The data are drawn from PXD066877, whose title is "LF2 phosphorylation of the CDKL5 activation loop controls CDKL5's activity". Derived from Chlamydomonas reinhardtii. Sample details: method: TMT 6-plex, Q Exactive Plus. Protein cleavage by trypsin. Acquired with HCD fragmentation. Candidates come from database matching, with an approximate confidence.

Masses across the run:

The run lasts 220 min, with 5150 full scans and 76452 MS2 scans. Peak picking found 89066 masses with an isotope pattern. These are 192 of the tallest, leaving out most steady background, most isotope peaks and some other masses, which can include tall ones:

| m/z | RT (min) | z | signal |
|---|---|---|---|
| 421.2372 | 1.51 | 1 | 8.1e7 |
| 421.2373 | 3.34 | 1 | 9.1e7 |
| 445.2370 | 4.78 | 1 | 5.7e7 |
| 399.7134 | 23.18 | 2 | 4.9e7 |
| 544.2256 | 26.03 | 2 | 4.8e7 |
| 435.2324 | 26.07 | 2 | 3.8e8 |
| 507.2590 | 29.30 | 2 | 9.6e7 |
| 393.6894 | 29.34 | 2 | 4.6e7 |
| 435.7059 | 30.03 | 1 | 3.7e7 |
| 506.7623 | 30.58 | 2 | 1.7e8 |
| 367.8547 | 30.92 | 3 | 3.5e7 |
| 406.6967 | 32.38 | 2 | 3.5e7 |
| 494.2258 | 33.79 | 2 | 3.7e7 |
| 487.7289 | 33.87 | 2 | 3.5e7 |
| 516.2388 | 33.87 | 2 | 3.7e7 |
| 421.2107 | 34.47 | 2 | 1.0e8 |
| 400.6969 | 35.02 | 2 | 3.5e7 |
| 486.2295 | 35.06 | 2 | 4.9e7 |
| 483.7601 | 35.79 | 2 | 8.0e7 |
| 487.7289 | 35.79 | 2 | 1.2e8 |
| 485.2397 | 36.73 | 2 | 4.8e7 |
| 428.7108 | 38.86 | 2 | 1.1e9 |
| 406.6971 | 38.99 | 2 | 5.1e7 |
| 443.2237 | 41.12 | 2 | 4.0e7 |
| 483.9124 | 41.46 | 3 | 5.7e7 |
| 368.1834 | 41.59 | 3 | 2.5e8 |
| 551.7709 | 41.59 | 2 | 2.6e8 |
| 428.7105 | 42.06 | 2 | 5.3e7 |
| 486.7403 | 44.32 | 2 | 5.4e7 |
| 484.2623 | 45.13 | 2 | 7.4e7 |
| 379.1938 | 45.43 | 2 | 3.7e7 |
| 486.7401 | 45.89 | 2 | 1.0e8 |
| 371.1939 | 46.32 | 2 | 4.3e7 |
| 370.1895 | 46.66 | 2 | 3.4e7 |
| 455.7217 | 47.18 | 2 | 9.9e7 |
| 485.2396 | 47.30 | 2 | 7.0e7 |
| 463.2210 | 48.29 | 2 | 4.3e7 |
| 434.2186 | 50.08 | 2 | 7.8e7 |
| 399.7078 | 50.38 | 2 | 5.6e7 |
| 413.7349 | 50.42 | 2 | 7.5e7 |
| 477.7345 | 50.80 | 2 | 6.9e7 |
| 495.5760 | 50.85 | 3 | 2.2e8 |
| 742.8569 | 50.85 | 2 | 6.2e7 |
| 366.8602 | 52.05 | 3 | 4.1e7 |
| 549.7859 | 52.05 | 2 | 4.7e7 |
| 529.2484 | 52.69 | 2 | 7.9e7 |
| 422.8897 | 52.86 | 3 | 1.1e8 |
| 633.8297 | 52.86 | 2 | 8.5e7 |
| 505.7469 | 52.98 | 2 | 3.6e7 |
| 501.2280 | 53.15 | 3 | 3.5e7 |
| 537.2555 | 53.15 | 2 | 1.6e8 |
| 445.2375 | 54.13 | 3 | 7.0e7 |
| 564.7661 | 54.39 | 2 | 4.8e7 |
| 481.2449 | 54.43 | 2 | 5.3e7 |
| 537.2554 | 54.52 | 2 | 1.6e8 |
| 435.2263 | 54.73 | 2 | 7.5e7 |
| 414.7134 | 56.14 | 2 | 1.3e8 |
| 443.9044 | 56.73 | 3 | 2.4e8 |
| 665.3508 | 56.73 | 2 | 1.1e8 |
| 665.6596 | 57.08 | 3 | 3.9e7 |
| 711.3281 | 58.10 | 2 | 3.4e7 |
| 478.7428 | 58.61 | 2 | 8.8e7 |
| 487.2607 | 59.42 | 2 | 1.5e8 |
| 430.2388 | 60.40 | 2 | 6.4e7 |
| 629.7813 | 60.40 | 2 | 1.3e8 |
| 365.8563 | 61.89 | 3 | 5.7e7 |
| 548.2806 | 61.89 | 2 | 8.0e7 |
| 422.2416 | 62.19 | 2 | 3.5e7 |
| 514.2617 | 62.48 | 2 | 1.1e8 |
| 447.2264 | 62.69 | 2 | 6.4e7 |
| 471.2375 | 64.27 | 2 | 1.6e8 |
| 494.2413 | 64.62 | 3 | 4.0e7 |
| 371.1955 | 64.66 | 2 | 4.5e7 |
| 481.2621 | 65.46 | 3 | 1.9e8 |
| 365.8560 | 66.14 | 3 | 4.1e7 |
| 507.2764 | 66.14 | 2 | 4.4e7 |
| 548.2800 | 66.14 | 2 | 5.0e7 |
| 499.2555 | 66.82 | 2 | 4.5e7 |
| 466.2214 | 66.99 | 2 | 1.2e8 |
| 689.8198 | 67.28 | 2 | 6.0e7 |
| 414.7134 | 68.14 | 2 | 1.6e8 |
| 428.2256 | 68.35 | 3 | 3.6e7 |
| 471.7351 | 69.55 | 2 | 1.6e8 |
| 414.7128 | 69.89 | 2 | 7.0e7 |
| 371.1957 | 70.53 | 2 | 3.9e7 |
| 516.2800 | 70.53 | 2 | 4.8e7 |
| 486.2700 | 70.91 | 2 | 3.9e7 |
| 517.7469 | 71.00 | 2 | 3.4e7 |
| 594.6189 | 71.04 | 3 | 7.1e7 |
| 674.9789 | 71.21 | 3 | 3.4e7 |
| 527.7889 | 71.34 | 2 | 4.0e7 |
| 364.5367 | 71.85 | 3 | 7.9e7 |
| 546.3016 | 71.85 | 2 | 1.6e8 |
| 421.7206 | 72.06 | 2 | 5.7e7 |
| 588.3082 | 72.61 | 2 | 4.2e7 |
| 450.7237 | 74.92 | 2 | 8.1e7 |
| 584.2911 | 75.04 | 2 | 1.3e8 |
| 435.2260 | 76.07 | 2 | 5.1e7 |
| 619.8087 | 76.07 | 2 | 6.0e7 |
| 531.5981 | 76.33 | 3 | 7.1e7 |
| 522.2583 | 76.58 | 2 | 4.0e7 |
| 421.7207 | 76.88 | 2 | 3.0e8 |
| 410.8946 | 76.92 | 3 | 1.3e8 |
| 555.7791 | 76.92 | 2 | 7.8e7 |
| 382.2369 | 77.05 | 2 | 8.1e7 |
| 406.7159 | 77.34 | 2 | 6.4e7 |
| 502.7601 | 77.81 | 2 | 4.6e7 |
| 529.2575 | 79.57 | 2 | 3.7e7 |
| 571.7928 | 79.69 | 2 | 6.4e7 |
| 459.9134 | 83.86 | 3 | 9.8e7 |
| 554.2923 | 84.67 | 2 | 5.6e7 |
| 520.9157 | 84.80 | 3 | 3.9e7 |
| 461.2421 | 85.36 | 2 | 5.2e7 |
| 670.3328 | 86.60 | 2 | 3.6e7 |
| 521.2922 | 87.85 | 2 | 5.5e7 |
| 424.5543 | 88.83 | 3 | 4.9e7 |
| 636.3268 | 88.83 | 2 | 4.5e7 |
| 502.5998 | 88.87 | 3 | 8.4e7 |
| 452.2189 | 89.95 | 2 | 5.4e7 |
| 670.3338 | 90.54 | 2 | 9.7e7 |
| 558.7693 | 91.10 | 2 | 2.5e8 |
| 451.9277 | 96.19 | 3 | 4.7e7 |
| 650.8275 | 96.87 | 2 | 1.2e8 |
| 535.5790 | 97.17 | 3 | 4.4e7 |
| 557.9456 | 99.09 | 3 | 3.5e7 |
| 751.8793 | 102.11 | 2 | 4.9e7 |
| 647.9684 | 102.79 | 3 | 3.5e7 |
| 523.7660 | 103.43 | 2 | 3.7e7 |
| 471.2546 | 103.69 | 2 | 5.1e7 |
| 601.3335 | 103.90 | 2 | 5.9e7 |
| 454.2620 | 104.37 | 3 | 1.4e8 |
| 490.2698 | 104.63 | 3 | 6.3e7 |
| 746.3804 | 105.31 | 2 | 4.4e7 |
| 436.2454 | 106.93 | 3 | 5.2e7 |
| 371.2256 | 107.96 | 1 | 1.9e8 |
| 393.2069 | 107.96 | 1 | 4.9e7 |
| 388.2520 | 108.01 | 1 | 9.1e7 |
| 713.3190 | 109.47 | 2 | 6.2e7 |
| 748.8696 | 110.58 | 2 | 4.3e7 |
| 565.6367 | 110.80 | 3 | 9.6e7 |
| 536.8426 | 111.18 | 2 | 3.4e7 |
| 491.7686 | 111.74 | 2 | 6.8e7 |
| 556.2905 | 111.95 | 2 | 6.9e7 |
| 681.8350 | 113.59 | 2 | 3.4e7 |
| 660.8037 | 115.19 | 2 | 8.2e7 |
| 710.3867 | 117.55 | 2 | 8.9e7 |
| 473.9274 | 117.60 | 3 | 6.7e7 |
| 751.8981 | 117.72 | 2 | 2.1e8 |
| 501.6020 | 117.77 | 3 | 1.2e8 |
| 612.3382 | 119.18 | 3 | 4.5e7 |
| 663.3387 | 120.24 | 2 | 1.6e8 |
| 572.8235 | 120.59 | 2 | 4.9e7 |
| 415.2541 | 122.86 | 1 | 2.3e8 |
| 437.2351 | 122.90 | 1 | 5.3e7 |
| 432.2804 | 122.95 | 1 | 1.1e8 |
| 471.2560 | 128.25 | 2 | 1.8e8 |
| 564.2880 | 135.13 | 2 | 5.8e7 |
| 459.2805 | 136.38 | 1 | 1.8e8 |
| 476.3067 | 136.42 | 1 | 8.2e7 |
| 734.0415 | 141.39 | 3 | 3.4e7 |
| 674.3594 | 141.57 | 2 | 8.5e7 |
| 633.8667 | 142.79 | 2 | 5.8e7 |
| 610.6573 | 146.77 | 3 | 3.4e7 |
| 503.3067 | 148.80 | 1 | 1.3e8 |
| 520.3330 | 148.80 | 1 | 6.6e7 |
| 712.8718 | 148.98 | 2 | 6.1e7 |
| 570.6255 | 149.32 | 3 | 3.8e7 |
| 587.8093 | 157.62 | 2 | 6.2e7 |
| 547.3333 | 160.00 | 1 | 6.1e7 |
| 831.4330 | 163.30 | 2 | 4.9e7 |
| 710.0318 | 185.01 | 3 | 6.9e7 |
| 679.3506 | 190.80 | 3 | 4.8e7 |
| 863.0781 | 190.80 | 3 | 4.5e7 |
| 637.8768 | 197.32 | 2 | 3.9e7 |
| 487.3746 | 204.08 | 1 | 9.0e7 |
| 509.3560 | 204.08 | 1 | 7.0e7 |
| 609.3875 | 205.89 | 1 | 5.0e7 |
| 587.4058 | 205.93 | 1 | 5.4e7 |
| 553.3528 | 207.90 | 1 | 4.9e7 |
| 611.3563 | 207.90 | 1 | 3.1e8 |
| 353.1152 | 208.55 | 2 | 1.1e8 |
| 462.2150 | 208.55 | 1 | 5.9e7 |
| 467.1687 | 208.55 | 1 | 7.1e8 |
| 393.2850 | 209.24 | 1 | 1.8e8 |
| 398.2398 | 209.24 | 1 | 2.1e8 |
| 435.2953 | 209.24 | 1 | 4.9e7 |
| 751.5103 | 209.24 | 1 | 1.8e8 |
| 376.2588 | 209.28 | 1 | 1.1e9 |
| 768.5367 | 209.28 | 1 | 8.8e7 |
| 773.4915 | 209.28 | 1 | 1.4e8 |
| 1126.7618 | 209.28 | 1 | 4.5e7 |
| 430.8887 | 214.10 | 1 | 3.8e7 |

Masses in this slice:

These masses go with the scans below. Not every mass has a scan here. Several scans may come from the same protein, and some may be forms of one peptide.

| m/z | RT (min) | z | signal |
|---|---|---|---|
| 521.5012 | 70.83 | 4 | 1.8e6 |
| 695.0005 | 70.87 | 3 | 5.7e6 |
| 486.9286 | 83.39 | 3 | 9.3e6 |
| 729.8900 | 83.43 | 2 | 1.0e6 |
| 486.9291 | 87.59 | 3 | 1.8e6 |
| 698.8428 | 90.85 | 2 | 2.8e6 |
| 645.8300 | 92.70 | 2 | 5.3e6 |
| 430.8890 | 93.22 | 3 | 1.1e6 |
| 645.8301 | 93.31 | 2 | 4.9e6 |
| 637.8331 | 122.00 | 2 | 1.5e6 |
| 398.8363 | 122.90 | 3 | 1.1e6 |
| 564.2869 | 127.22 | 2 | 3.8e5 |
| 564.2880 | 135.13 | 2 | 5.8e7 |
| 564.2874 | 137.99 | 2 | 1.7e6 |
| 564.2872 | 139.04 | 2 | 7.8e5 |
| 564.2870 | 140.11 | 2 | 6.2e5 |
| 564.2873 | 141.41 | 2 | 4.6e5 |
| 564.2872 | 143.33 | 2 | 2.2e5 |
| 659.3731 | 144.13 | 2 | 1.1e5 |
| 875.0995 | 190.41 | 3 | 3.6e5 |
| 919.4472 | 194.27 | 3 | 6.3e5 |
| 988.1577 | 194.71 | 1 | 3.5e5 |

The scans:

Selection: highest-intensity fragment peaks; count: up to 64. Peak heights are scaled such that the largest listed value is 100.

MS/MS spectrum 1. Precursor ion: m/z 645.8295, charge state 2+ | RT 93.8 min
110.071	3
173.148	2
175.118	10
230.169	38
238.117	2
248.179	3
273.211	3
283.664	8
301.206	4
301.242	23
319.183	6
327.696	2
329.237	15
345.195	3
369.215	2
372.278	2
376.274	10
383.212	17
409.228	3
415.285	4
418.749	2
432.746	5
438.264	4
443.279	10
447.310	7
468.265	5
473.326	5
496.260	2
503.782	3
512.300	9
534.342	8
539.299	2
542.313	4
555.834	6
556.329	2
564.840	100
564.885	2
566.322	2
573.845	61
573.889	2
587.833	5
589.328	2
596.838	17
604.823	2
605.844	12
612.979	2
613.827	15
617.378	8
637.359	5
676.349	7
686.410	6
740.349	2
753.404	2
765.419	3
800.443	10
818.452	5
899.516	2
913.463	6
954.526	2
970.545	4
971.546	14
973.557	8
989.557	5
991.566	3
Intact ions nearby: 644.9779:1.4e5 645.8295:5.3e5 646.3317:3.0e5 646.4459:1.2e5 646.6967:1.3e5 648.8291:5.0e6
ID: [+229.1629]-VNS[+79.9663]M[+15.9949]SAK[+229.1629] - highly likely, 85%; or something else - less likely, 15%
Annotation: y1 = 376.27, y2 = 447.31, y3 = 534.34, b1 = 329.24, b2 = 443.28, y4-CH4SO = 617.38, b3-H3PO4 = 512.30, a1 = 301.24, a2 = 415.29, prec-H3PO4^2 = 596.84, prec-CH4SO^2 = 613.83, whole tag = 230.17

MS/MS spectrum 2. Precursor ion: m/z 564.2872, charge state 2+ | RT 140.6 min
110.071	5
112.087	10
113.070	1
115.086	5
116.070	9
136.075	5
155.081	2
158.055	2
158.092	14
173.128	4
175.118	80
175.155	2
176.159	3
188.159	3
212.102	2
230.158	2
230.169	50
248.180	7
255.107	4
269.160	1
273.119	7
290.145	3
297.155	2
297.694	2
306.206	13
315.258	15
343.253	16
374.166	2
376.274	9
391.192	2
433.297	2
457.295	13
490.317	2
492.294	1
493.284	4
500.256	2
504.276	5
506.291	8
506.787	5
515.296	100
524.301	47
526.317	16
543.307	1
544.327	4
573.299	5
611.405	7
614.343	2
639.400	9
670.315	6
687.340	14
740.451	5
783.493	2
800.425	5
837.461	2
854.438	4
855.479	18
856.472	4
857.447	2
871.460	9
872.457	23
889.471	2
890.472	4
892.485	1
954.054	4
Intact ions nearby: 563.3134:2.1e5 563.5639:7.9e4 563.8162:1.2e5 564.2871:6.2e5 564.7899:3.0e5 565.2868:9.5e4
ID: [+229.1629]-INS[+79.9663]LTDR - more likely than not, 65%; or something else - less likely, 35%
Annotation: y1 = 175.12, y2 = 290.15, y3 = 391.19, y4 = 504.28, b1 = 343.25, b2 = 457.30, y1-NH3 = 158.09, y2-NH3 = 273.12, y3-NH3 = 374.17, y5-H3PO4 = 573.30, y6-H3PO4 = 687.34, b3-H3PO4 = 526.32, b4-H3PO4 = 639.40, b5-H3PO4 = 740.45, b6-H3PO4 = 855.48, a1 = 315.26, prec-H3PO4^2 = 515.30, immonium R-NH3 = 112.09, whole tag = 230.17

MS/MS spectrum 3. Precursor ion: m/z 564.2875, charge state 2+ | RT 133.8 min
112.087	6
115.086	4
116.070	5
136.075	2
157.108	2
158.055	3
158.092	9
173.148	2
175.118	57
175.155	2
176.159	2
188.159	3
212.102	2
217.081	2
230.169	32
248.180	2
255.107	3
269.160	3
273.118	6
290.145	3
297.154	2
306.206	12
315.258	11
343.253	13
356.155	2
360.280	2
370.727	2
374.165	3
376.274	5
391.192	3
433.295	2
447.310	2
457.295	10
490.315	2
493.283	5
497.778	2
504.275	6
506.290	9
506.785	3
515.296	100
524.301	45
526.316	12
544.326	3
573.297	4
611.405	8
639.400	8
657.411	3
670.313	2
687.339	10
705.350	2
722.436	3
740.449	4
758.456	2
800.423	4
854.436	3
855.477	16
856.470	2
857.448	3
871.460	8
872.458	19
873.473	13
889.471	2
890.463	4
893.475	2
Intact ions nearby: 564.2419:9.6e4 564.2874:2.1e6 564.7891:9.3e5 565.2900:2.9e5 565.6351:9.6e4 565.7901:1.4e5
ID: [+229.1629]-INS[+79.9663]LTDR - highly likely, 90%
Annotation: y1 = 175.12, y2 = 290.15, y3 = 391.19, y4 = 504.28, b1 = 343.25, b2 = 457.30, y1-H2O = 157.11, y1-NH3 = 158.09, y2-NH3 = 273.12, y3-NH3 = 374.17, y5-H3PO4 = 573.30, y6-H3PO4 = 687.34, b3-H3PO4 = 526.32, b4-H3PO4 = 639.40, b5-H3PO4 = 740.45, b6-H3PO4 = 855.48, a1 = 315.26, prec-H3PO4^2 = 515.30, int. TD = 217.08, immonium R-NH3 = 112.09, whole tag = 230.17

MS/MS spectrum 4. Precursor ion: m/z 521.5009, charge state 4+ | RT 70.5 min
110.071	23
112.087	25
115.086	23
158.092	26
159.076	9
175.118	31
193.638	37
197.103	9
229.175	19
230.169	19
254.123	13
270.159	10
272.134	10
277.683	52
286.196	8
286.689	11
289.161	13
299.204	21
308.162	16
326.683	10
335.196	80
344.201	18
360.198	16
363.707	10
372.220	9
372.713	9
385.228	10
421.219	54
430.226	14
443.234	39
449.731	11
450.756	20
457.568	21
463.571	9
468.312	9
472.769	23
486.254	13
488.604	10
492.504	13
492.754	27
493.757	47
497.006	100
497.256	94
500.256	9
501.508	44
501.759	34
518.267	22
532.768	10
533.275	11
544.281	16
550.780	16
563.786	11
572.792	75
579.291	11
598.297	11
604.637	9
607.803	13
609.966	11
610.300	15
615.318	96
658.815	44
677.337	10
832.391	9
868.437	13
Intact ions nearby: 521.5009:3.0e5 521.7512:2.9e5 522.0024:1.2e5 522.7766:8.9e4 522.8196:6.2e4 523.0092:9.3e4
ID: [+229.1629]-RVS[+79.9663]DGDGTTGGRPSAAGGR - almost certain, 99%
Annotation: y1 = 175.12, y3 = 289.16, y4 = 360.20, y6 = 518.27, y7 = 615.32, y7^2 = 308.16, y10^2 = 443.23, y11^2 = 493.76, y12^2 = 544.28, y13^2 = 572.79, y15^2 = 658.82, b1^2 = 193.64, y1-NH3 = 158.09, y3-NH3 = 272.13, y6-H2O = 500.26, y7-NH3 = 598.30, y10-NH3 = 868.44, y13-H2O^2 = 563.79, b2-NH3 = 468.31, b3-H3PO4^2 = 277.68, b4-H3PO4^2 = 335.20, b5-H3PO4^2 = 363.71, b6-H3PO4^2 = 421.22, b7-H3PO4^2 = 449.73, b9-H3PO4^2 = 550.78, b10-H3PO4^2 = 579.29, b11-H3PO4^2 = 607.80, prec-H3PO4^4 = 497.01, int. GT = 159.08, immonium R-NH3 = 112.09, whole tag = 230.17, prec-H3PO4^4+i = 497.26

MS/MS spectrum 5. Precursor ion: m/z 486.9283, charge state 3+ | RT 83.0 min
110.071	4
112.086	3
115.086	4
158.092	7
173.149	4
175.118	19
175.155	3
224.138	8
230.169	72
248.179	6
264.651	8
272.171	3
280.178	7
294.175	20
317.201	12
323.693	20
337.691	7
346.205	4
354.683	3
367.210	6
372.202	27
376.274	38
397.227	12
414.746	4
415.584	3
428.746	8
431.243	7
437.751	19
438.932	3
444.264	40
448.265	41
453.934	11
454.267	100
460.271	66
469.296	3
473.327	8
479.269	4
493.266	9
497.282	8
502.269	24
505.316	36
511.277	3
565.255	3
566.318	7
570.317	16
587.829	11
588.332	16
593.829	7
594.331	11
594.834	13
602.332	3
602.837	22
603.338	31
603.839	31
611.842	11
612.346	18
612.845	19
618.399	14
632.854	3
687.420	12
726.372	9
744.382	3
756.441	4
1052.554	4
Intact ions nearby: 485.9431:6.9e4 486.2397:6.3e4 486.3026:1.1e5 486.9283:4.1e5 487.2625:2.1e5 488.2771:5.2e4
ID: [+229.1629]-SNRSS[+79.9663]LEK[+229.1629] - highly likely, 95%
Annotation: y1 = 376.27, y2 = 505.32, y3 = 618.40, b1 = 317.20, b2 = 431.24, b3^2 = 294.18, b4^2 = 337.69, y4-H3PO4 = 687.42, b3-NH3 = 570.32, b5-H3PO4^2 = 372.20, b6-H3PO4^2 = 428.75, b7-H3PO4^2 = 493.27, prec-H3PO4^3 = 454.27, immonium R-NH3 = 112.09, whole tag = 230.17

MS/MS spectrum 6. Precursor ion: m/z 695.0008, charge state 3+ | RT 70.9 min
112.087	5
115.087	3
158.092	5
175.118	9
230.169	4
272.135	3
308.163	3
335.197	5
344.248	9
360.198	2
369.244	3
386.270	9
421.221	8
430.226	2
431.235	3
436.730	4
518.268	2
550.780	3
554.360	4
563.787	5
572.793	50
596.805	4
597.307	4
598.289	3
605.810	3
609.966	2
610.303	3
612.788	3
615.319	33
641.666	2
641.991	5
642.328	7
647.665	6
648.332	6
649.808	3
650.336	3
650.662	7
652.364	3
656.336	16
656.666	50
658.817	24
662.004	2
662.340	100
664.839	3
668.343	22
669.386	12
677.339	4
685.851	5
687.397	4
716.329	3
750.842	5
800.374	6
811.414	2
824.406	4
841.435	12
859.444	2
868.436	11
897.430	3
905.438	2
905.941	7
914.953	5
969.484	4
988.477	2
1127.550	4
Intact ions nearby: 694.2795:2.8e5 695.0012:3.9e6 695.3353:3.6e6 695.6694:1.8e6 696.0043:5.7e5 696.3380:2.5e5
The same neutral mass as scan 4, in a different charge state and at about the same time. The peaks in common include scan 4's y1, y4, y6, y7, y7^2, y13^2 and y15^2.
ID: [+229.1629]-RVS[+79.9663]DGDGTTGGRPSAAGGR - almost certain, 99%
Annotation: y1 = 175.12, y4 = 360.20, y5 = 431.24, y6 = 518.27, y7 = 615.32, y7^2 = 308.16, y13^2 = 572.79, y15^2 = 658.82, y16^2 = 716.33, b1 = 386.27, y1-NH3 = 158.09, y3-NH3 = 272.14, y7-H2O = 597.31, y7-NH3 = 598.29, y9-NH3 = 811.41, y10-NH3 = 868.44, y11-NH3 = 969.48, y13-NH3 = 1127.55, y13-H2O^2 = 563.79, y15-H2O^2 = 649.81, y17-H3PO4^2 = 750.84, y18-H3PO4^2 = 800.37, b3-H3PO4 = 554.36, b4-H3PO4 = 669.39, b4-H3PO4^2 = 335.20, b6-H3PO4 = 841.44, b6-H3PO4^2 = 421.22, b9-H3PO4^2 = 550.78, b12-H3PO4^2 = 685.85, prec-H3PO4^3 = 662.34, immonium R-NH3 = 112.09, whole tag = 230.17

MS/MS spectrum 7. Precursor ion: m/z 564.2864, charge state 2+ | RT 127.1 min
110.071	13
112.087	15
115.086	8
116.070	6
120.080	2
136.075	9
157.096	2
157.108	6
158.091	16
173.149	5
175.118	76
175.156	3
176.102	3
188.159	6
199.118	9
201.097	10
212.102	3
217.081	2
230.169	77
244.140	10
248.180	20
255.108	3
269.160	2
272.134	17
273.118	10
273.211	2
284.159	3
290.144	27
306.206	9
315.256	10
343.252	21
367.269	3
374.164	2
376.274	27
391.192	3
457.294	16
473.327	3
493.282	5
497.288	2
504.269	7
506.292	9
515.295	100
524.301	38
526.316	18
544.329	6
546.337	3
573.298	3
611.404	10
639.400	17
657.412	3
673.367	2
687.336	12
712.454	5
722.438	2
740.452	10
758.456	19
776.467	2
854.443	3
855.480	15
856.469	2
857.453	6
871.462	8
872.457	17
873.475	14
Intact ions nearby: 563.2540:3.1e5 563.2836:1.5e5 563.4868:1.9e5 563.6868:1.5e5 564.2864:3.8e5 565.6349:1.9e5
The same precursor as scan 3, but 7 min earlier. Recurring here: that scan's b1, b2, y1, y2, y3 and y4.
ID: [+229.1629]-INS[+79.9663]LTDR - highly likely, 90%
Annotation: y1 = 175.12, y2 = 290.14, y3 = 391.19, y4 = 504.27, b1 = 343.25, b2 = 457.29, y1-H2O = 157.11, y1-NH3 = 158.09, y2-H2O = 272.13, y2-NH3 = 273.12, y3-NH3 = 374.16, y5-H3PO4 = 573.30, y6-H3PO4 = 687.34, b3-H3PO4 = 526.32, b4-H3PO4 = 639.40, b5-H3PO4 = 740.45, b6-H3PO4 = 855.48, a1 = 315.26, prec-H3PO4^2 = 515.30, int. TD = 217.08, immonium R-NH3 = 112.09, whole tag = 230.17

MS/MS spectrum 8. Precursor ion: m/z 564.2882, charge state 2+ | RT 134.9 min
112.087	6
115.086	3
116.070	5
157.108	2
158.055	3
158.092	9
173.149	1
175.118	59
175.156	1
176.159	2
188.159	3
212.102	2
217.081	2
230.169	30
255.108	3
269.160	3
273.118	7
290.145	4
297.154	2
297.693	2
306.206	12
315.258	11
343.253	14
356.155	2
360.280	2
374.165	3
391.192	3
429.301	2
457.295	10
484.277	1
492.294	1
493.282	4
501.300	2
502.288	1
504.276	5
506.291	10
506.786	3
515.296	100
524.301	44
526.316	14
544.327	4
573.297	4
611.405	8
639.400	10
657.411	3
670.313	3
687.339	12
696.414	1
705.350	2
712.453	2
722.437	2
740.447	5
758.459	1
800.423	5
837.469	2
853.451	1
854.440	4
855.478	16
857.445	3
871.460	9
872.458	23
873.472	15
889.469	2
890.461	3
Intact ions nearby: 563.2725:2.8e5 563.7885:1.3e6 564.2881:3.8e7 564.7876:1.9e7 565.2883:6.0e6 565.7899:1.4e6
Same precursor as scan 3. The peaks in common include scan 3's b1, b2, y1, y2, y3 and y4.
ID: [+229.1629]-INS[+79.9663]LTDR - highly likely, 90%
Annotation: y1 = 175.12, y2 = 290.15, y3 = 391.19, y4 = 504.28, b1 = 343.25, b2 = 457.30, y1-H2O = 157.11, y1-NH3 = 158.09, y2-NH3 = 273.12, y3-NH3 = 374.17, y5-H3PO4 = 573.30, y6-H3PO4 = 687.34, b3-H3PO4 = 526.32, b4-H3PO4 = 639.40, b5-H3PO4 = 740.45, b6-H3PO4 = 855.48, a1 = 315.26, a2 = 429.30, prec-H3PO4^2 = 515.30, int. TD = 217.08, immonium R-NH3 = 112.09, whole tag = 230.17

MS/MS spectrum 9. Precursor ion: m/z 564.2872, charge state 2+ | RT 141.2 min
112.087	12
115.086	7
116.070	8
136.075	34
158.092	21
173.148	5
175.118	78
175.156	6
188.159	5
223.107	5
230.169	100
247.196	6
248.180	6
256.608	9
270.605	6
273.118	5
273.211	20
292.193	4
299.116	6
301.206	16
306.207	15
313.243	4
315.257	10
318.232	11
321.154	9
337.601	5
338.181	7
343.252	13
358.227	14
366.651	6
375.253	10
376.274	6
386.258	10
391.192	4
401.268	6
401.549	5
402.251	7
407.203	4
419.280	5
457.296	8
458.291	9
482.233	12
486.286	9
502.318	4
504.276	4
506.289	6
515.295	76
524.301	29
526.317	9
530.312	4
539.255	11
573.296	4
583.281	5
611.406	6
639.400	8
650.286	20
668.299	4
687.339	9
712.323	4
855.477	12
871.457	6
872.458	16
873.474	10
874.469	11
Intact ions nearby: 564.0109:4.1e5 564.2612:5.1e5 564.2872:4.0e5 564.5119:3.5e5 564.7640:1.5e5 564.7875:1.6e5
The same precursor as scan 3, but 7 min later. Shared peaks include scan 3's b1, b2, y1, y3 and y4.
ID: [+229.1629]-INS[+79.9663]LTDR - more likely than not, 80%; or something else - less likely, 20%
Annotation: y1 = 175.12, y3 = 391.19, y4 = 504.28, b1 = 343.25, b2 = 457.30, y1-NH3 = 158.09, y2-NH3 = 273.12, y5-H3PO4 = 573.30, y6-H3PO4 = 687.34, b3-H3PO4 = 526.32, b4-H3PO4 = 639.40, b6-H3PO4 = 855.48, a1 = 315.26, prec-H3PO4^2 = 515.30, immonium R-NH3 = 112.09, whole tag = 230.17

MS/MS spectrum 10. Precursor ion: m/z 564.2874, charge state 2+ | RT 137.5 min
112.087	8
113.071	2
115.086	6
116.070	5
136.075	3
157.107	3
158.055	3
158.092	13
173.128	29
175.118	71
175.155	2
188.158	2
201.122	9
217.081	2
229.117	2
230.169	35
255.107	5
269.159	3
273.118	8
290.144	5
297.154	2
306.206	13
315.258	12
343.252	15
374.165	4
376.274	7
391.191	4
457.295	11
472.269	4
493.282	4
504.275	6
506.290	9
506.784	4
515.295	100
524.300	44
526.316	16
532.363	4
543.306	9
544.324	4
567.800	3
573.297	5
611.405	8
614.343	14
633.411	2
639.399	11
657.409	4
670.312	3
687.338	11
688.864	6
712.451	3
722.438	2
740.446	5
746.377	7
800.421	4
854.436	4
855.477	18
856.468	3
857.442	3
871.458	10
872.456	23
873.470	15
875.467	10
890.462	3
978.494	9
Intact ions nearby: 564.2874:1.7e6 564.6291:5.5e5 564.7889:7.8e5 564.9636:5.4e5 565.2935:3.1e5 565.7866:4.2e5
The same precursor as scan 3, but 4 min later. Recurring here: scan 3's b1, b2, y1, y2, y3 and y4.
ID: [+229.1629]-INS[+79.9663]LTDR - highly likely, 90%
Annotation: y1 = 175.12, y2 = 290.14, y3 = 391.19, y4 = 504.28, b1 = 343.25, b2 = 457.30, y1-H2O = 157.11, y1-NH3 = 158.09, y2-NH3 = 273.12, y3-NH3 = 374.17, y5-H3PO4 = 573.30, y6-H3PO4 = 687.34, b3-H3PO4 = 526.32, b4-H3PO4 = 639.40, b5-H3PO4 = 740.45, b6-H3PO4 = 855.48, a1 = 315.26, prec-H3PO4^2 = 515.30, int. TD = 217.08, immonium R-NH3 = 112.09, whole tag = 230.17

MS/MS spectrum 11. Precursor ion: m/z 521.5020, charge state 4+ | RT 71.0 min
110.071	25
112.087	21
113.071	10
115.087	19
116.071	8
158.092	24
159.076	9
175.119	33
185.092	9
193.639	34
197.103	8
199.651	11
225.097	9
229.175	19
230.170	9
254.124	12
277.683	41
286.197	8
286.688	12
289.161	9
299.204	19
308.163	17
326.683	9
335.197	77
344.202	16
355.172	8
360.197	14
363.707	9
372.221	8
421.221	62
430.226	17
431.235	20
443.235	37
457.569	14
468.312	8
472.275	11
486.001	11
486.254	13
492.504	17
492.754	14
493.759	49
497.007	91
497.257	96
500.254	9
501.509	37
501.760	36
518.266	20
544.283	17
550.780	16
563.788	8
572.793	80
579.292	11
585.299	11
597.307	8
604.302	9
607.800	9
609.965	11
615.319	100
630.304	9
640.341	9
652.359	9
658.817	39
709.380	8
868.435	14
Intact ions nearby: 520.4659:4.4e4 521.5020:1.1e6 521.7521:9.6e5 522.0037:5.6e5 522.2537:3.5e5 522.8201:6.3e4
Same neutral mass as scan 6, at another charge and at about the same time. The peaks in common include scan 6's y1, y4, y5, y6, y7, y7^2, y13^2 and y15^2.
ID: [+229.1629]-RVS[+79.9663]DGDGTTGGRPSAAGGR - almost certain, 99%
Annotation: y1 = 175.12, y3 = 289.16, y4 = 360.20, y5 = 431.24, y6 = 518.27, y7 = 615.32, y7^2 = 308.16, y10^2 = 443.24, y11^2 = 493.76, y12^2 = 544.28, y13^2 = 572.79, y14^2 = 630.30, y15^2 = 658.82, b1^2 = 193.64, y1-NH3 = 158.09, y6-H2O = 500.25, y7-H2O = 597.31, y10-NH3 = 868.44, y13-H2O^2 = 563.79, b2-NH3 = 468.31, b3-H3PO4^2 = 277.68, b4-H3PO4^2 = 335.20, b5-H3PO4^2 = 363.71, b6-H3PO4^2 = 421.22, b9-H3PO4^2 = 550.78, b10-H3PO4^2 = 579.29, b11-H3PO4^2 = 607.80, prec-H3PO4^4 = 497.01, int. GT = 159.08, int. PS = 185.09, immonium R-NH3 = 112.09, whole tag = 230.17, prec-H3PO4^4+i = 497.26

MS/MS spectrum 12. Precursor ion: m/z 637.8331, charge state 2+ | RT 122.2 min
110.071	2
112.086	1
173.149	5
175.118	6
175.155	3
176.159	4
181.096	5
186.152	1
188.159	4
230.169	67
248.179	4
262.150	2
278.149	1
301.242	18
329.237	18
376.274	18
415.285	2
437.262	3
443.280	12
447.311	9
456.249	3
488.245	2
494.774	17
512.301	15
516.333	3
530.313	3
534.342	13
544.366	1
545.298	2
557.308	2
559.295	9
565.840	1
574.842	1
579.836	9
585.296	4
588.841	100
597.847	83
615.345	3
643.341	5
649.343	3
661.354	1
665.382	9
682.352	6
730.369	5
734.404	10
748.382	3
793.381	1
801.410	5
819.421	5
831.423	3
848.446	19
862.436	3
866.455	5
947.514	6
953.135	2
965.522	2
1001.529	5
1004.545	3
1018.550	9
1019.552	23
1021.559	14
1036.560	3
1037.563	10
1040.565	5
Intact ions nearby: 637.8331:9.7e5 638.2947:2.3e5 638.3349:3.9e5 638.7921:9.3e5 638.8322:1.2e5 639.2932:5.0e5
Against scan 1, this peptide measures about 15.99 Da lighter. The peaks in common include that scan's b1, b2, y1, y2 and y3.
ID: [+229.1629]-VNS[+79.9663]MSAK[+229.1629] - highly likely, 95%
Annotation: y1 = 376.27, y2 = 447.31, y3 = 534.34, y4 = 665.38, b1 = 329.24, b2 = 443.28, y3-H2O = 516.33, y5-H3PO4 = 734.40, y6-H3PO4 = 848.45, b3-H3PO4 = 512.30, b4-H3PO4 = 643.34, b5-H3PO4 = 730.37, b6-H3PO4 = 801.41, a1 = 301.24, a2 = 415.29, prec-H3PO4^2 = 588.84, whole tag = 230.17

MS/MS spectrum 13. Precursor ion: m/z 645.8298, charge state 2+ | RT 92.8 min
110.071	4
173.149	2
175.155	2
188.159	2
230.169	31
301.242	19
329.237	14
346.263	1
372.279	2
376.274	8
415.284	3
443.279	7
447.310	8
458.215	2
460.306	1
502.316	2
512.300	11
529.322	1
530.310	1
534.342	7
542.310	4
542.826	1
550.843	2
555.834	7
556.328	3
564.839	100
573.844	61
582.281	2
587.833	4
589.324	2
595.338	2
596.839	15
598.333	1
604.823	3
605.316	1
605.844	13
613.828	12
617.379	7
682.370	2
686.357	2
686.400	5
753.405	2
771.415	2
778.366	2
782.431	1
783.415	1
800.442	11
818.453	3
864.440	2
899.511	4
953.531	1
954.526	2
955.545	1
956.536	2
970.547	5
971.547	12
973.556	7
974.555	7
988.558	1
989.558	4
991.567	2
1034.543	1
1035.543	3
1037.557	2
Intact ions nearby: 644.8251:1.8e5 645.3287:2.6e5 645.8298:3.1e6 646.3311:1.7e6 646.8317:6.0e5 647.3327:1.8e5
Same precursor as scan 1. Recurring here: that scan's b1, b2, y1, y2 and y3.
ID: [+229.1629]-VNS[+79.9663]M[+15.9949]SAK[+229.1629] - more likely than not, 80%; or [+229.1629]-VNSM[+15.9949]S[+79.9663]AK[+229.1629] - less likely, 10%
The doubt is over which residue is modified.
Annotation for the leading candidate: y1 = 376.27, y2 = 447.31, y3 = 534.34, b1 = 329.24, b2 = 443.28, y4-CH4SO = 617.38, y6-H3PO4 = 864.44, b3-H3PO4 = 512.30, a1 = 301.24, a2 = 415.28, a3 = 582.28, prec-H3PO4^2 = 596.84, prec-CH4SO^2 = 613.83, whole tag = 230.17

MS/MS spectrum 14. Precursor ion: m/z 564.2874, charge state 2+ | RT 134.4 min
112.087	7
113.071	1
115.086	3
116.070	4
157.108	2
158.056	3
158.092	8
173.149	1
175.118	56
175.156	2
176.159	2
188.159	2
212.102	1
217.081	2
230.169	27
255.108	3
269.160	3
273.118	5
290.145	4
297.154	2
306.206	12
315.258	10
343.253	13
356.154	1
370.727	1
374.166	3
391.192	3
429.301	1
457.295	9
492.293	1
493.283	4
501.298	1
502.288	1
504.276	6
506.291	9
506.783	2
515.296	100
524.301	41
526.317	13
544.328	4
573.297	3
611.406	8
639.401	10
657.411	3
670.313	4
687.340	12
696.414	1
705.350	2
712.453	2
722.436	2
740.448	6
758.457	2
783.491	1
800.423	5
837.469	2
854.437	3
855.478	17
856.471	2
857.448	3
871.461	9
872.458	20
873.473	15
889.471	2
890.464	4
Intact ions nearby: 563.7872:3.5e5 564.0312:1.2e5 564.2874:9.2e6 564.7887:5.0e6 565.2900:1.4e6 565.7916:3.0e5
The same precursor as scan 10, but 3 min earlier. Shared peaks include that scan's b1, b2, y1, y2, y3 and y4.
ID: [+229.1629]-INS[+79.9663]LTDR - highly likely, 90%
Annotation: y1 = 175.12, y2 = 290.15, y3 = 391.19, y4 = 504.28, b1 = 343.25, b2 = 457.30, y1-H2O = 157.11, y1-NH3 = 158.09, y2-NH3 = 273.12, y3-NH3 = 374.17, y5-H3PO4 = 573.30, y6-H3PO4 = 687.34, b3-H3PO4 = 526.32, b4-H3PO4 = 639.40, b5-H3PO4 = 740.45, b6-H3PO4 = 855.48, a1 = 315.26, a2 = 429.30, prec-H3PO4^2 = 515.30, int. TD = 217.08, immonium R-NH3 = 112.09, whole tag = 230.17

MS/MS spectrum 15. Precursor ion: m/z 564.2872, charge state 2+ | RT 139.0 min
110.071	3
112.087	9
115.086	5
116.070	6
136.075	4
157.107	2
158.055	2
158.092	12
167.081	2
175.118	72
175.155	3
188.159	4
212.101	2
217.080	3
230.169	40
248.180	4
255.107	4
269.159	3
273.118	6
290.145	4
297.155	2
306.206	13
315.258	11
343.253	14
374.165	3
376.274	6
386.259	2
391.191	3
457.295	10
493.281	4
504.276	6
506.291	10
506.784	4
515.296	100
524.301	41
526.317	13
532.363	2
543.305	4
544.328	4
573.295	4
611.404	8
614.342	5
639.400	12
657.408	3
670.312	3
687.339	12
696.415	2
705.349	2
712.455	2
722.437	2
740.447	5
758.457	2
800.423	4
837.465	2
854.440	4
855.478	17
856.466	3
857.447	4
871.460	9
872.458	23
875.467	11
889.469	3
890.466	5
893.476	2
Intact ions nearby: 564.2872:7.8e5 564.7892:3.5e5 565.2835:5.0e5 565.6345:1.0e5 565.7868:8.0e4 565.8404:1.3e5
Same precursor as scan 10, but 2 min later. Shared peaks include that scan's b1, b2, y1, y2, y3 and y4.
ID: [+229.1629]-INS[+79.9663]LTDR - highly likely, 90%
Annotation: y1 = 175.12, y2 = 290.15, y3 = 391.19, y4 = 504.28, b1 = 343.25, b2 = 457.30, y1-H2O = 157.11, y1-NH3 = 158.09, y2-NH3 = 273.12, y3-NH3 = 374.17, y5-H3PO4 = 573.30, y6-H3PO4 = 687.34, b3-H3PO4 = 526.32, b4-H3PO4 = 639.40, b5-H3PO4 = 740.45, b6-H3PO4 = 855.48, a1 = 315.26, prec-H3PO4^2 = 515.30, int. TD = 217.08, immonium R-NH3 = 112.09, whole tag = 230.17

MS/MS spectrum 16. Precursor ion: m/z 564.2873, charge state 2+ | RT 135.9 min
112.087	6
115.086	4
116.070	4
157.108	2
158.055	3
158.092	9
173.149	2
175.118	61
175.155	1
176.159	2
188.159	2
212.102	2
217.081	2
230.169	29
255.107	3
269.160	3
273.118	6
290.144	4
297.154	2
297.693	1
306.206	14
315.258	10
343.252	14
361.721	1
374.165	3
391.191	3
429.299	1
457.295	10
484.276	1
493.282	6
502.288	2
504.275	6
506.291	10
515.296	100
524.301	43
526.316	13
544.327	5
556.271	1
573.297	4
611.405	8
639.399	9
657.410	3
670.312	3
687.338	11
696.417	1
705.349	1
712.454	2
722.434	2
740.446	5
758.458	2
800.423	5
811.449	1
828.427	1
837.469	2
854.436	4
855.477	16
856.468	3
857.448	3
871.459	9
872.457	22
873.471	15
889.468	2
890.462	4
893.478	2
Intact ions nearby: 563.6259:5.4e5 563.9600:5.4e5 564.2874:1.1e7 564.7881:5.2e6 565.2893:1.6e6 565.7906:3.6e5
The same precursor as scan 15, but 3 min earlier. Shared peaks include scan 15's b1, b2, y1, y2, y3 and y4.
ID: [+229.1629]-INS[+79.9663]LTDR - highly likely, 90%
Annotation: y1 = 175.12, y2 = 290.14, y3 = 391.19, y4 = 504.28, b1 = 343.25, b2 = 457.30, y1-H2O = 157.11, y1-NH3 = 158.09, y2-NH3 = 273.12, y3-NH3 = 374.17, y5-H3PO4 = 573.30, y6-H3PO4 = 687.34, b3-H3PO4 = 526.32, b4-H3PO4 = 639.40, b5-H3PO4 = 740.45, b6-H3PO4 = 855.48, a1 = 315.26, a2 = 429.30, prec-H3PO4^2 = 515.30, int. TD = 217.08, immonium R-NH3 = 112.09, whole tag = 230.17

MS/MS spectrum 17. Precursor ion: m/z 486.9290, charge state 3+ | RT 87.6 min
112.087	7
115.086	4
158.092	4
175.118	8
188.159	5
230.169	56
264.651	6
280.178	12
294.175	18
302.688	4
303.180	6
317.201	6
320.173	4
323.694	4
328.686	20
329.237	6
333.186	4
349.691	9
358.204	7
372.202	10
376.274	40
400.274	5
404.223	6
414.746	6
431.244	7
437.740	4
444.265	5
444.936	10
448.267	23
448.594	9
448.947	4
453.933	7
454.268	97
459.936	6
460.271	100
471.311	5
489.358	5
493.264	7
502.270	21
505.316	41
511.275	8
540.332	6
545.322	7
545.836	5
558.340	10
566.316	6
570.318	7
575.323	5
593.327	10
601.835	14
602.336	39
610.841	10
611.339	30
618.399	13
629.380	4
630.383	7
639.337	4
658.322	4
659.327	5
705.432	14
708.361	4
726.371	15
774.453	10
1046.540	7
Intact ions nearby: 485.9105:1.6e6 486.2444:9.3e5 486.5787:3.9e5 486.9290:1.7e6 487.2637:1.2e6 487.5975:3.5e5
Same precursor as scan 5, but 5 min later. A modification may sit on another residue here, which would move the fragments between the two sites. Recurring here: scan 5's b1, b2, b3^2, y1, y2 and y3.
ID: [+229.1629]-SNRS[+79.9663]SLEK[+229.1629] - almost certain, 98%
Annotation: y1 = 376.27, y2 = 505.32, y3 = 618.40, y4 = 705.43, b1 = 317.20, b2 = 431.24, b3^2 = 294.18, y5-H3PO4 = 774.45, b3-NH3 = 570.32, b4-H3PO4^2 = 328.69, b5-H3PO4^2 = 372.20, b7-H3PO4^2 = 493.26, prec-H3PO4^3 = 454.27, immonium R-NH3 = 112.09, whole tag = 230.17

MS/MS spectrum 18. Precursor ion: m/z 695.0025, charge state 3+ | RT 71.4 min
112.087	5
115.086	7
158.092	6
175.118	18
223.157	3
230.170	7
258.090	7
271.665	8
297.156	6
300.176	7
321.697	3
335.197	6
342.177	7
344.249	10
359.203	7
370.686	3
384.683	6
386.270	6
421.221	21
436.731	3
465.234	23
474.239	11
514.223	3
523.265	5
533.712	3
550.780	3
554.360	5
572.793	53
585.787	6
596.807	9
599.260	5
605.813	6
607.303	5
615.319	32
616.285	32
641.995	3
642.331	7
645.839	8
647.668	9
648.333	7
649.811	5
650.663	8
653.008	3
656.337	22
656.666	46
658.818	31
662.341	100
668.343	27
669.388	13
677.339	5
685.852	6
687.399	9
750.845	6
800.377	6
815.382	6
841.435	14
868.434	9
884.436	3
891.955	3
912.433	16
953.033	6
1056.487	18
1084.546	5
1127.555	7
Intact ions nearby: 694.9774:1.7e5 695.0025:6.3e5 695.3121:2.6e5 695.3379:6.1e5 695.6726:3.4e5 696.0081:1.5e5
Same precursor as scan 6. Shared peaks include that scan's b1, y1, y7, y13^2 and y15^2.
ID: [+229.1629]-RVS[+79.9663]DGDGTTGGRPSAAGGR - highly likely, 90%
Annotation: y1 = 175.12, y7 = 615.32, y13^2 = 572.79, y15^2 = 658.82, b1 = 386.27, y1-NH3 = 158.09, y10-NH3 = 868.43, y13-NH3 = 1127.56, y15-H2O^2 = 649.81, y17-H3PO4^2 = 750.85, y18-H3PO4^2 = 800.38, b3-H3PO4 = 554.36, b4-H3PO4 = 669.39, b4-H3PO4^2 = 335.20, b6-H3PO4 = 841.44, b6-H3PO4^2 = 421.22, b9-H3PO4^2 = 550.78, b12-H3PO4^2 = 685.85, prec-H3PO4^3 = 662.34, immonium R-NH3 = 112.09, whole tag = 230.17

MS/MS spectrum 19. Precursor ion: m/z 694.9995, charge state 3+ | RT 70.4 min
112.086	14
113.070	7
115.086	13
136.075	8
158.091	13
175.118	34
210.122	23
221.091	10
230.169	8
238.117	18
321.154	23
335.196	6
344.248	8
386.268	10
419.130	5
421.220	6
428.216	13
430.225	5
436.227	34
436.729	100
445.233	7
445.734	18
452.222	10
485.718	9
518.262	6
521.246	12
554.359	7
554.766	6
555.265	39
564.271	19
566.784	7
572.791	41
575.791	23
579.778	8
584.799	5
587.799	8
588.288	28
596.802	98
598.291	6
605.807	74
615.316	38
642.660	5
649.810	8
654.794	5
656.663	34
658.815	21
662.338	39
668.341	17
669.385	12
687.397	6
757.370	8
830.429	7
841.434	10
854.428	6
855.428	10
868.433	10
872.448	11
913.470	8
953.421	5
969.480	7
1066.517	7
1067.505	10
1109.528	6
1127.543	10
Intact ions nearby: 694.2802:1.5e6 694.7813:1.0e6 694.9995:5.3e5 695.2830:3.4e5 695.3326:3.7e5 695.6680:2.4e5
The same neutral mass as scan 4, at another charge and at about the same time. Recurring here: that scan's y1, y6, y7, y13^2 and y15^2.
ID: [+229.1629]-RVS[+79.9663]DGDGTTGGRPSAAGGR - highly likely, 90%
Annotation: y1 = 175.12, y6 = 518.26, y7 = 615.32, y13^2 = 572.79, y15^2 = 658.82, b1 = 386.27, y1-NH3 = 158.09, y7-NH3 = 598.29, y10-NH3 = 868.43, y11-NH3 = 969.48, y13-NH3 = 1127.54, y15-H2O^2 = 649.81, b3-H3PO4 = 554.36, b4-H3PO4 = 669.39, b4-H3PO4^2 = 335.20, b6-H3PO4 = 841.43, b6-H3PO4^2 = 421.22, prec-H3PO4^3 = 662.34, immonium R-NH3 = 112.09, whole tag = 230.17

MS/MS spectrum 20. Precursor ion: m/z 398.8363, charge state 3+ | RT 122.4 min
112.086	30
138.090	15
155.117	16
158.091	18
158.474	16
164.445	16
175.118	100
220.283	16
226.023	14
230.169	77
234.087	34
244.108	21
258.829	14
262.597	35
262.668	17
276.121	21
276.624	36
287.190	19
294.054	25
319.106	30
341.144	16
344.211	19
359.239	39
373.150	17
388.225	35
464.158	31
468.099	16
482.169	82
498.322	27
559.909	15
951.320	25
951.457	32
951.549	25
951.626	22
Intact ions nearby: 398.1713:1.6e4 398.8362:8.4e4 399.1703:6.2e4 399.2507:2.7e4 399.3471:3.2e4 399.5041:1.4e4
ID: unidentified

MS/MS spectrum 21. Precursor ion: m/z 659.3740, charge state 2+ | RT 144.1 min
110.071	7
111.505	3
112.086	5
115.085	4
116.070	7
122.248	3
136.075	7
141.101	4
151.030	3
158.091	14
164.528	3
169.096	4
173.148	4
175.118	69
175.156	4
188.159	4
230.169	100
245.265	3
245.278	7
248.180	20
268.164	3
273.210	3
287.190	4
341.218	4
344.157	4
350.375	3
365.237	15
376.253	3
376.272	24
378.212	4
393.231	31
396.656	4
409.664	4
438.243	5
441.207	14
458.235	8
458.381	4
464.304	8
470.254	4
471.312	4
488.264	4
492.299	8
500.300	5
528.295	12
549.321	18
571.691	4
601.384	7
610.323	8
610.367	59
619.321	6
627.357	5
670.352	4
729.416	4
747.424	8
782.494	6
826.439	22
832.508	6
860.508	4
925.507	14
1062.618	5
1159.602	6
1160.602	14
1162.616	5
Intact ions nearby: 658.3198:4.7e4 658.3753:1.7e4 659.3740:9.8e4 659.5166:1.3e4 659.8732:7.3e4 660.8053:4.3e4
ID: [+229.1629]-YVGPTIPADR - almost certain, 99%
Annotation: y1 = 175.12, y4 = 458.24, y8 = 826.44, y9 = 925.51, b1 = 393.23, b2 = 492.30, b3 = 549.32, b5 = 747.42, b6 = 860.51, y1-NH3 = 158.09, y3-NH3 = 344.16, y4-NH3 = 441.21, b5-H2O = 729.42, a1 = 365.24, a2 = 464.30, a6 = 832.51, immonium R-NH3 = 112.09, immonium Y = 136.08, whole tag = 230.17

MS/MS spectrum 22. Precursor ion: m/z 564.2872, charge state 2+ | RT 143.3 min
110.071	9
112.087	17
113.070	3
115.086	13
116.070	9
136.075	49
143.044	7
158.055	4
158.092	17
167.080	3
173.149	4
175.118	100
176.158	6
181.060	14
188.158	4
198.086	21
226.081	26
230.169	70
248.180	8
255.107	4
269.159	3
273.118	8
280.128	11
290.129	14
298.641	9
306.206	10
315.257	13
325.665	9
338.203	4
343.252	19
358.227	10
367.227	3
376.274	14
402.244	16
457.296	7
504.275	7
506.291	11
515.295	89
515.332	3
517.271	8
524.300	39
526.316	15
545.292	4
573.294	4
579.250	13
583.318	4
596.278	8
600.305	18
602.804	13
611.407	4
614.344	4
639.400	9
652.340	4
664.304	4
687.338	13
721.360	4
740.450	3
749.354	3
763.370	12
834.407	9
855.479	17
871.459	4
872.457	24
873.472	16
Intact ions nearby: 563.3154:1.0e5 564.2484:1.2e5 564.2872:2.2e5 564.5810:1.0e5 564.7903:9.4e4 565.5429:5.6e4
Same precursor as scan 15, but 4 min later. Shared peaks include that scan's b1, b2, y1 and y4.
ID: [+229.1629]-INS[+79.9663]LTDR - about even, 60%; or something else - about even, 40%
Annotation: y1 = 175.12, y4 = 504.28, b1 = 343.25, b2 = 457.30, y1-NH3 = 158.09, y2-NH3 = 273.12, y5-H3PO4 = 573.29, y6-H3PO4 = 687.34, b3-H3PO4 = 526.32, b4-H3PO4 = 639.40, b5-H3PO4 = 740.45, b6-H3PO4 = 855.48, a1 = 315.26, prec-H3PO4^2 = 515.30, immonium R-NH3 = 112.09, whole tag = 230.17

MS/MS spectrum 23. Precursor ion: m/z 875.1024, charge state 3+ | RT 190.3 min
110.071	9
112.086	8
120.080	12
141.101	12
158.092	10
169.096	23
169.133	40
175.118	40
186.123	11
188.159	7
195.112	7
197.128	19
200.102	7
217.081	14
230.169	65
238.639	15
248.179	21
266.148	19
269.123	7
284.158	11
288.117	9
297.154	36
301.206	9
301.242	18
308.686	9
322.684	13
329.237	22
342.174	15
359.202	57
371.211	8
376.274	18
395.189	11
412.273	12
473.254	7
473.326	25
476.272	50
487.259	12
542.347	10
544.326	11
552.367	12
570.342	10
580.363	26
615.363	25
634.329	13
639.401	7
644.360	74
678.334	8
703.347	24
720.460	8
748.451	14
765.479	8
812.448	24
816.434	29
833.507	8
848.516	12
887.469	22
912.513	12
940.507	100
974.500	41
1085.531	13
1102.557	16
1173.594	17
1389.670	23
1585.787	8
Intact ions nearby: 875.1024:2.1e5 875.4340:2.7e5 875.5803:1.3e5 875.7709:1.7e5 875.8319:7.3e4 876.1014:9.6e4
ID: [+229.1629]-VM[+15.9949]PAPAQPVSEAQSAIS[+79.9663]FQPSR - almost certain, 99%
Annotation: y1 = 175.12, y3 = 359.20, y4 = 487.26, y5 = 634.33, b1 = 329.24, b2 = 476.27, b4 = 644.36, b6 = 812.45, b7 = 940.51, y1-NH3 = 158.09, y3-NH3 = 342.17, y6-H3PO4 = 703.35, y7-H3PO4 = 816.43, y8-H3PO4 = 887.47, y9-H3PO4 = 974.50, y10-H3PO4 = 1102.56, y11-H3PO4 = 1173.59, y13-H3PO4 = 1389.67, y15-H3PO4 = 1585.79, b2-CH4SO = 412.27, b4-CH4SO = 580.36, b6-CH4SO = 748.45, a1 = 301.24, a7 = 912.51, int. PA-CO = 141.10, int. PA = 169.10, int. PV-CO = 169.13, int. PV = 197.13, int. AQ = 200.10, int. SE = 217.08, int. PAP = 266.15, int. PVS = 284.16, int. SEA = 288.12, int. PAQ = 297.15, immonium R-NH3 = 112.09, immonium F = 120.08, whole tag = 230.17

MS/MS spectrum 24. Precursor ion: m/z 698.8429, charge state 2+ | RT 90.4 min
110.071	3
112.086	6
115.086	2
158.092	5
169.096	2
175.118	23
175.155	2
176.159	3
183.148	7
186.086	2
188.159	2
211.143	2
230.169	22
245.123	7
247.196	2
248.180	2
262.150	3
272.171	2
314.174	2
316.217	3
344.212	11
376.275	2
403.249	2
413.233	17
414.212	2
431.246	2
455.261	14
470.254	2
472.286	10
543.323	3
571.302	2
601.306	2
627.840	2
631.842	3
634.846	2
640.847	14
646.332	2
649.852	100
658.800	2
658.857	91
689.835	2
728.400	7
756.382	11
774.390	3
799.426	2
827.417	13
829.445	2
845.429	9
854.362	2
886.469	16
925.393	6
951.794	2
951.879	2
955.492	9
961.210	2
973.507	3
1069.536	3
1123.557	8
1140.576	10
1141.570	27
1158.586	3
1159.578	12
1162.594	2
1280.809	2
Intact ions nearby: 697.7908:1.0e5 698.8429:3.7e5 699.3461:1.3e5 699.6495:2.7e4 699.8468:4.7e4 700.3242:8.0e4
ID: [+229.1629]-NS[+79.9663]GTGQAPLSR - almost certain, 99%
Annotation: y1 = 175.12, y2 = 262.15, y4 = 472.29, y5 = 543.32, y7 = 728.40, y8 = 829.45, y9 = 886.47, b1 = 344.21, b6 = 854.36, b7 = 925.39, y1-NH3 = 158.09, y2-NH3 = 245.12, y4-NH3 = 455.26, y10-H3PO4 = 955.49, b2-H3PO4 = 413.23, b3-H3PO4 = 470.25, b4-H3PO4 = 571.30, b6-H3PO4 = 756.38, b7-H3PO4 = 827.42, a1 = 316.22, prec-H3PO4^2 = 649.85, prec-H2O^2 = 689.84, int. AP = 169.10, int. PL-CO = 183.15, int. GQ = 186.09, int. PL = 211.14, immonium R-NH3 = 112.09, whole tag = 230.17

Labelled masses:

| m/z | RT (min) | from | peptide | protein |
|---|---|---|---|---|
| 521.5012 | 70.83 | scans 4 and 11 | [+229.1629]-RVS[+79.9663]DGDGTTGGRPSAAGGR | Aurora kinase (Q9LLJ1) |
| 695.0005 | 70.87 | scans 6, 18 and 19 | [+229.1629]-RVS[+79.9663]DGDGTTGGRPSAAGGR | Aurora kinase (Q9LLJ1) |
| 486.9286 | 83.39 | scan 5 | [+229.1629]-SNRSS[+79.9663]LEK[+229.1629] | Cah6 |
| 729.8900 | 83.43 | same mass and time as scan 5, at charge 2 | [+229.1629]-SNRSS[+79.9663]LEK[+229.1629] | Cah6 |
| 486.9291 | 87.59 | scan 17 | [+229.1629]-SNRS[+79.9663]SLEK[+229.1629] | Cah6 |
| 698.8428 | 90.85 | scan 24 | [+229.1629]-NS[+79.9663]GTGQAPLSR | Aurora kinase (Q9LLJ1) |
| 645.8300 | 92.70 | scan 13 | [+229.1629]-VNS[+79.9663]M[+15.9949]SAK[+229.1629] (site uncertain) | Cah6 |
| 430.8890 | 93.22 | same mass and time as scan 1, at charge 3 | [+229.1629]-VNS[+79.9663]M[+15.9949]SAK[+229.1629] | Cah6 |
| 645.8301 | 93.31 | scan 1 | [+229.1629]-VNS[+79.9663]M[+15.9949]SAK[+229.1629] | Cah6 |
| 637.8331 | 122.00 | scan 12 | [+229.1629]-VNS[+79.9663]MSAK[+229.1629] | Cah6 |
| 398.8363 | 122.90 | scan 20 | unlabelled | - |
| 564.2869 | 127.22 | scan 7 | [+229.1629]-INS[+79.9663]LTDR | Cah6 |
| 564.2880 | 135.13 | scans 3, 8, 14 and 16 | [+229.1629]-INS[+79.9663]LTDR | Cah6 |
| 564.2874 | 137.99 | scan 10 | [+229.1629]-INS[+79.9663]LTDR | Cah6 |
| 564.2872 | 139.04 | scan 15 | [+229.1629]-INS[+79.9663]LTDR | Cah6 |
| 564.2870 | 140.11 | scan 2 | [+229.1629]-INS[+79.9663]LTDR (uncertain) | Cah6, if the peptide is right |
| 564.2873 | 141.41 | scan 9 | [+229.1629]-INS[+79.9663]LTDR (uncertain) | Cah6, if the peptide is right |
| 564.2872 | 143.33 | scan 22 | [+229.1629]-INS[+79.9663]LTDR (uncertain) | Cah6, if the peptide is right |
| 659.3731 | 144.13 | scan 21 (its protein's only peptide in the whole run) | [+229.1629]-YVGPTIPADR | IFT172 (rests on one peptide) |
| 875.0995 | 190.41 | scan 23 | [+229.1629]-VM[+15.9949]PAPAQPVSEAQSAIS[+79.9663]FQPSR | Cah6 |
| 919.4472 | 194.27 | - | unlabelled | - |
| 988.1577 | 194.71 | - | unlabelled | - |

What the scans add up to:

- Scans 1, 3, 5, 7, 8, 10, 12, 13, 14, 15, 16, 17 and 23: 4 peptides of Carbonic anhydrase (Cah6, Q6S7R9). These scans cover residues 19-55 and 189-195 of its 264 residues. Scans 2, 9 and 22 may belong here too.
- Scans 4, 6, 11, 18, 19 and 24: 2 peptides of Aurora kinase (CHLRE_12g529550v5, Q9LLJ1). These scans cover residues 405-423 and 432-442 of its 769 residues.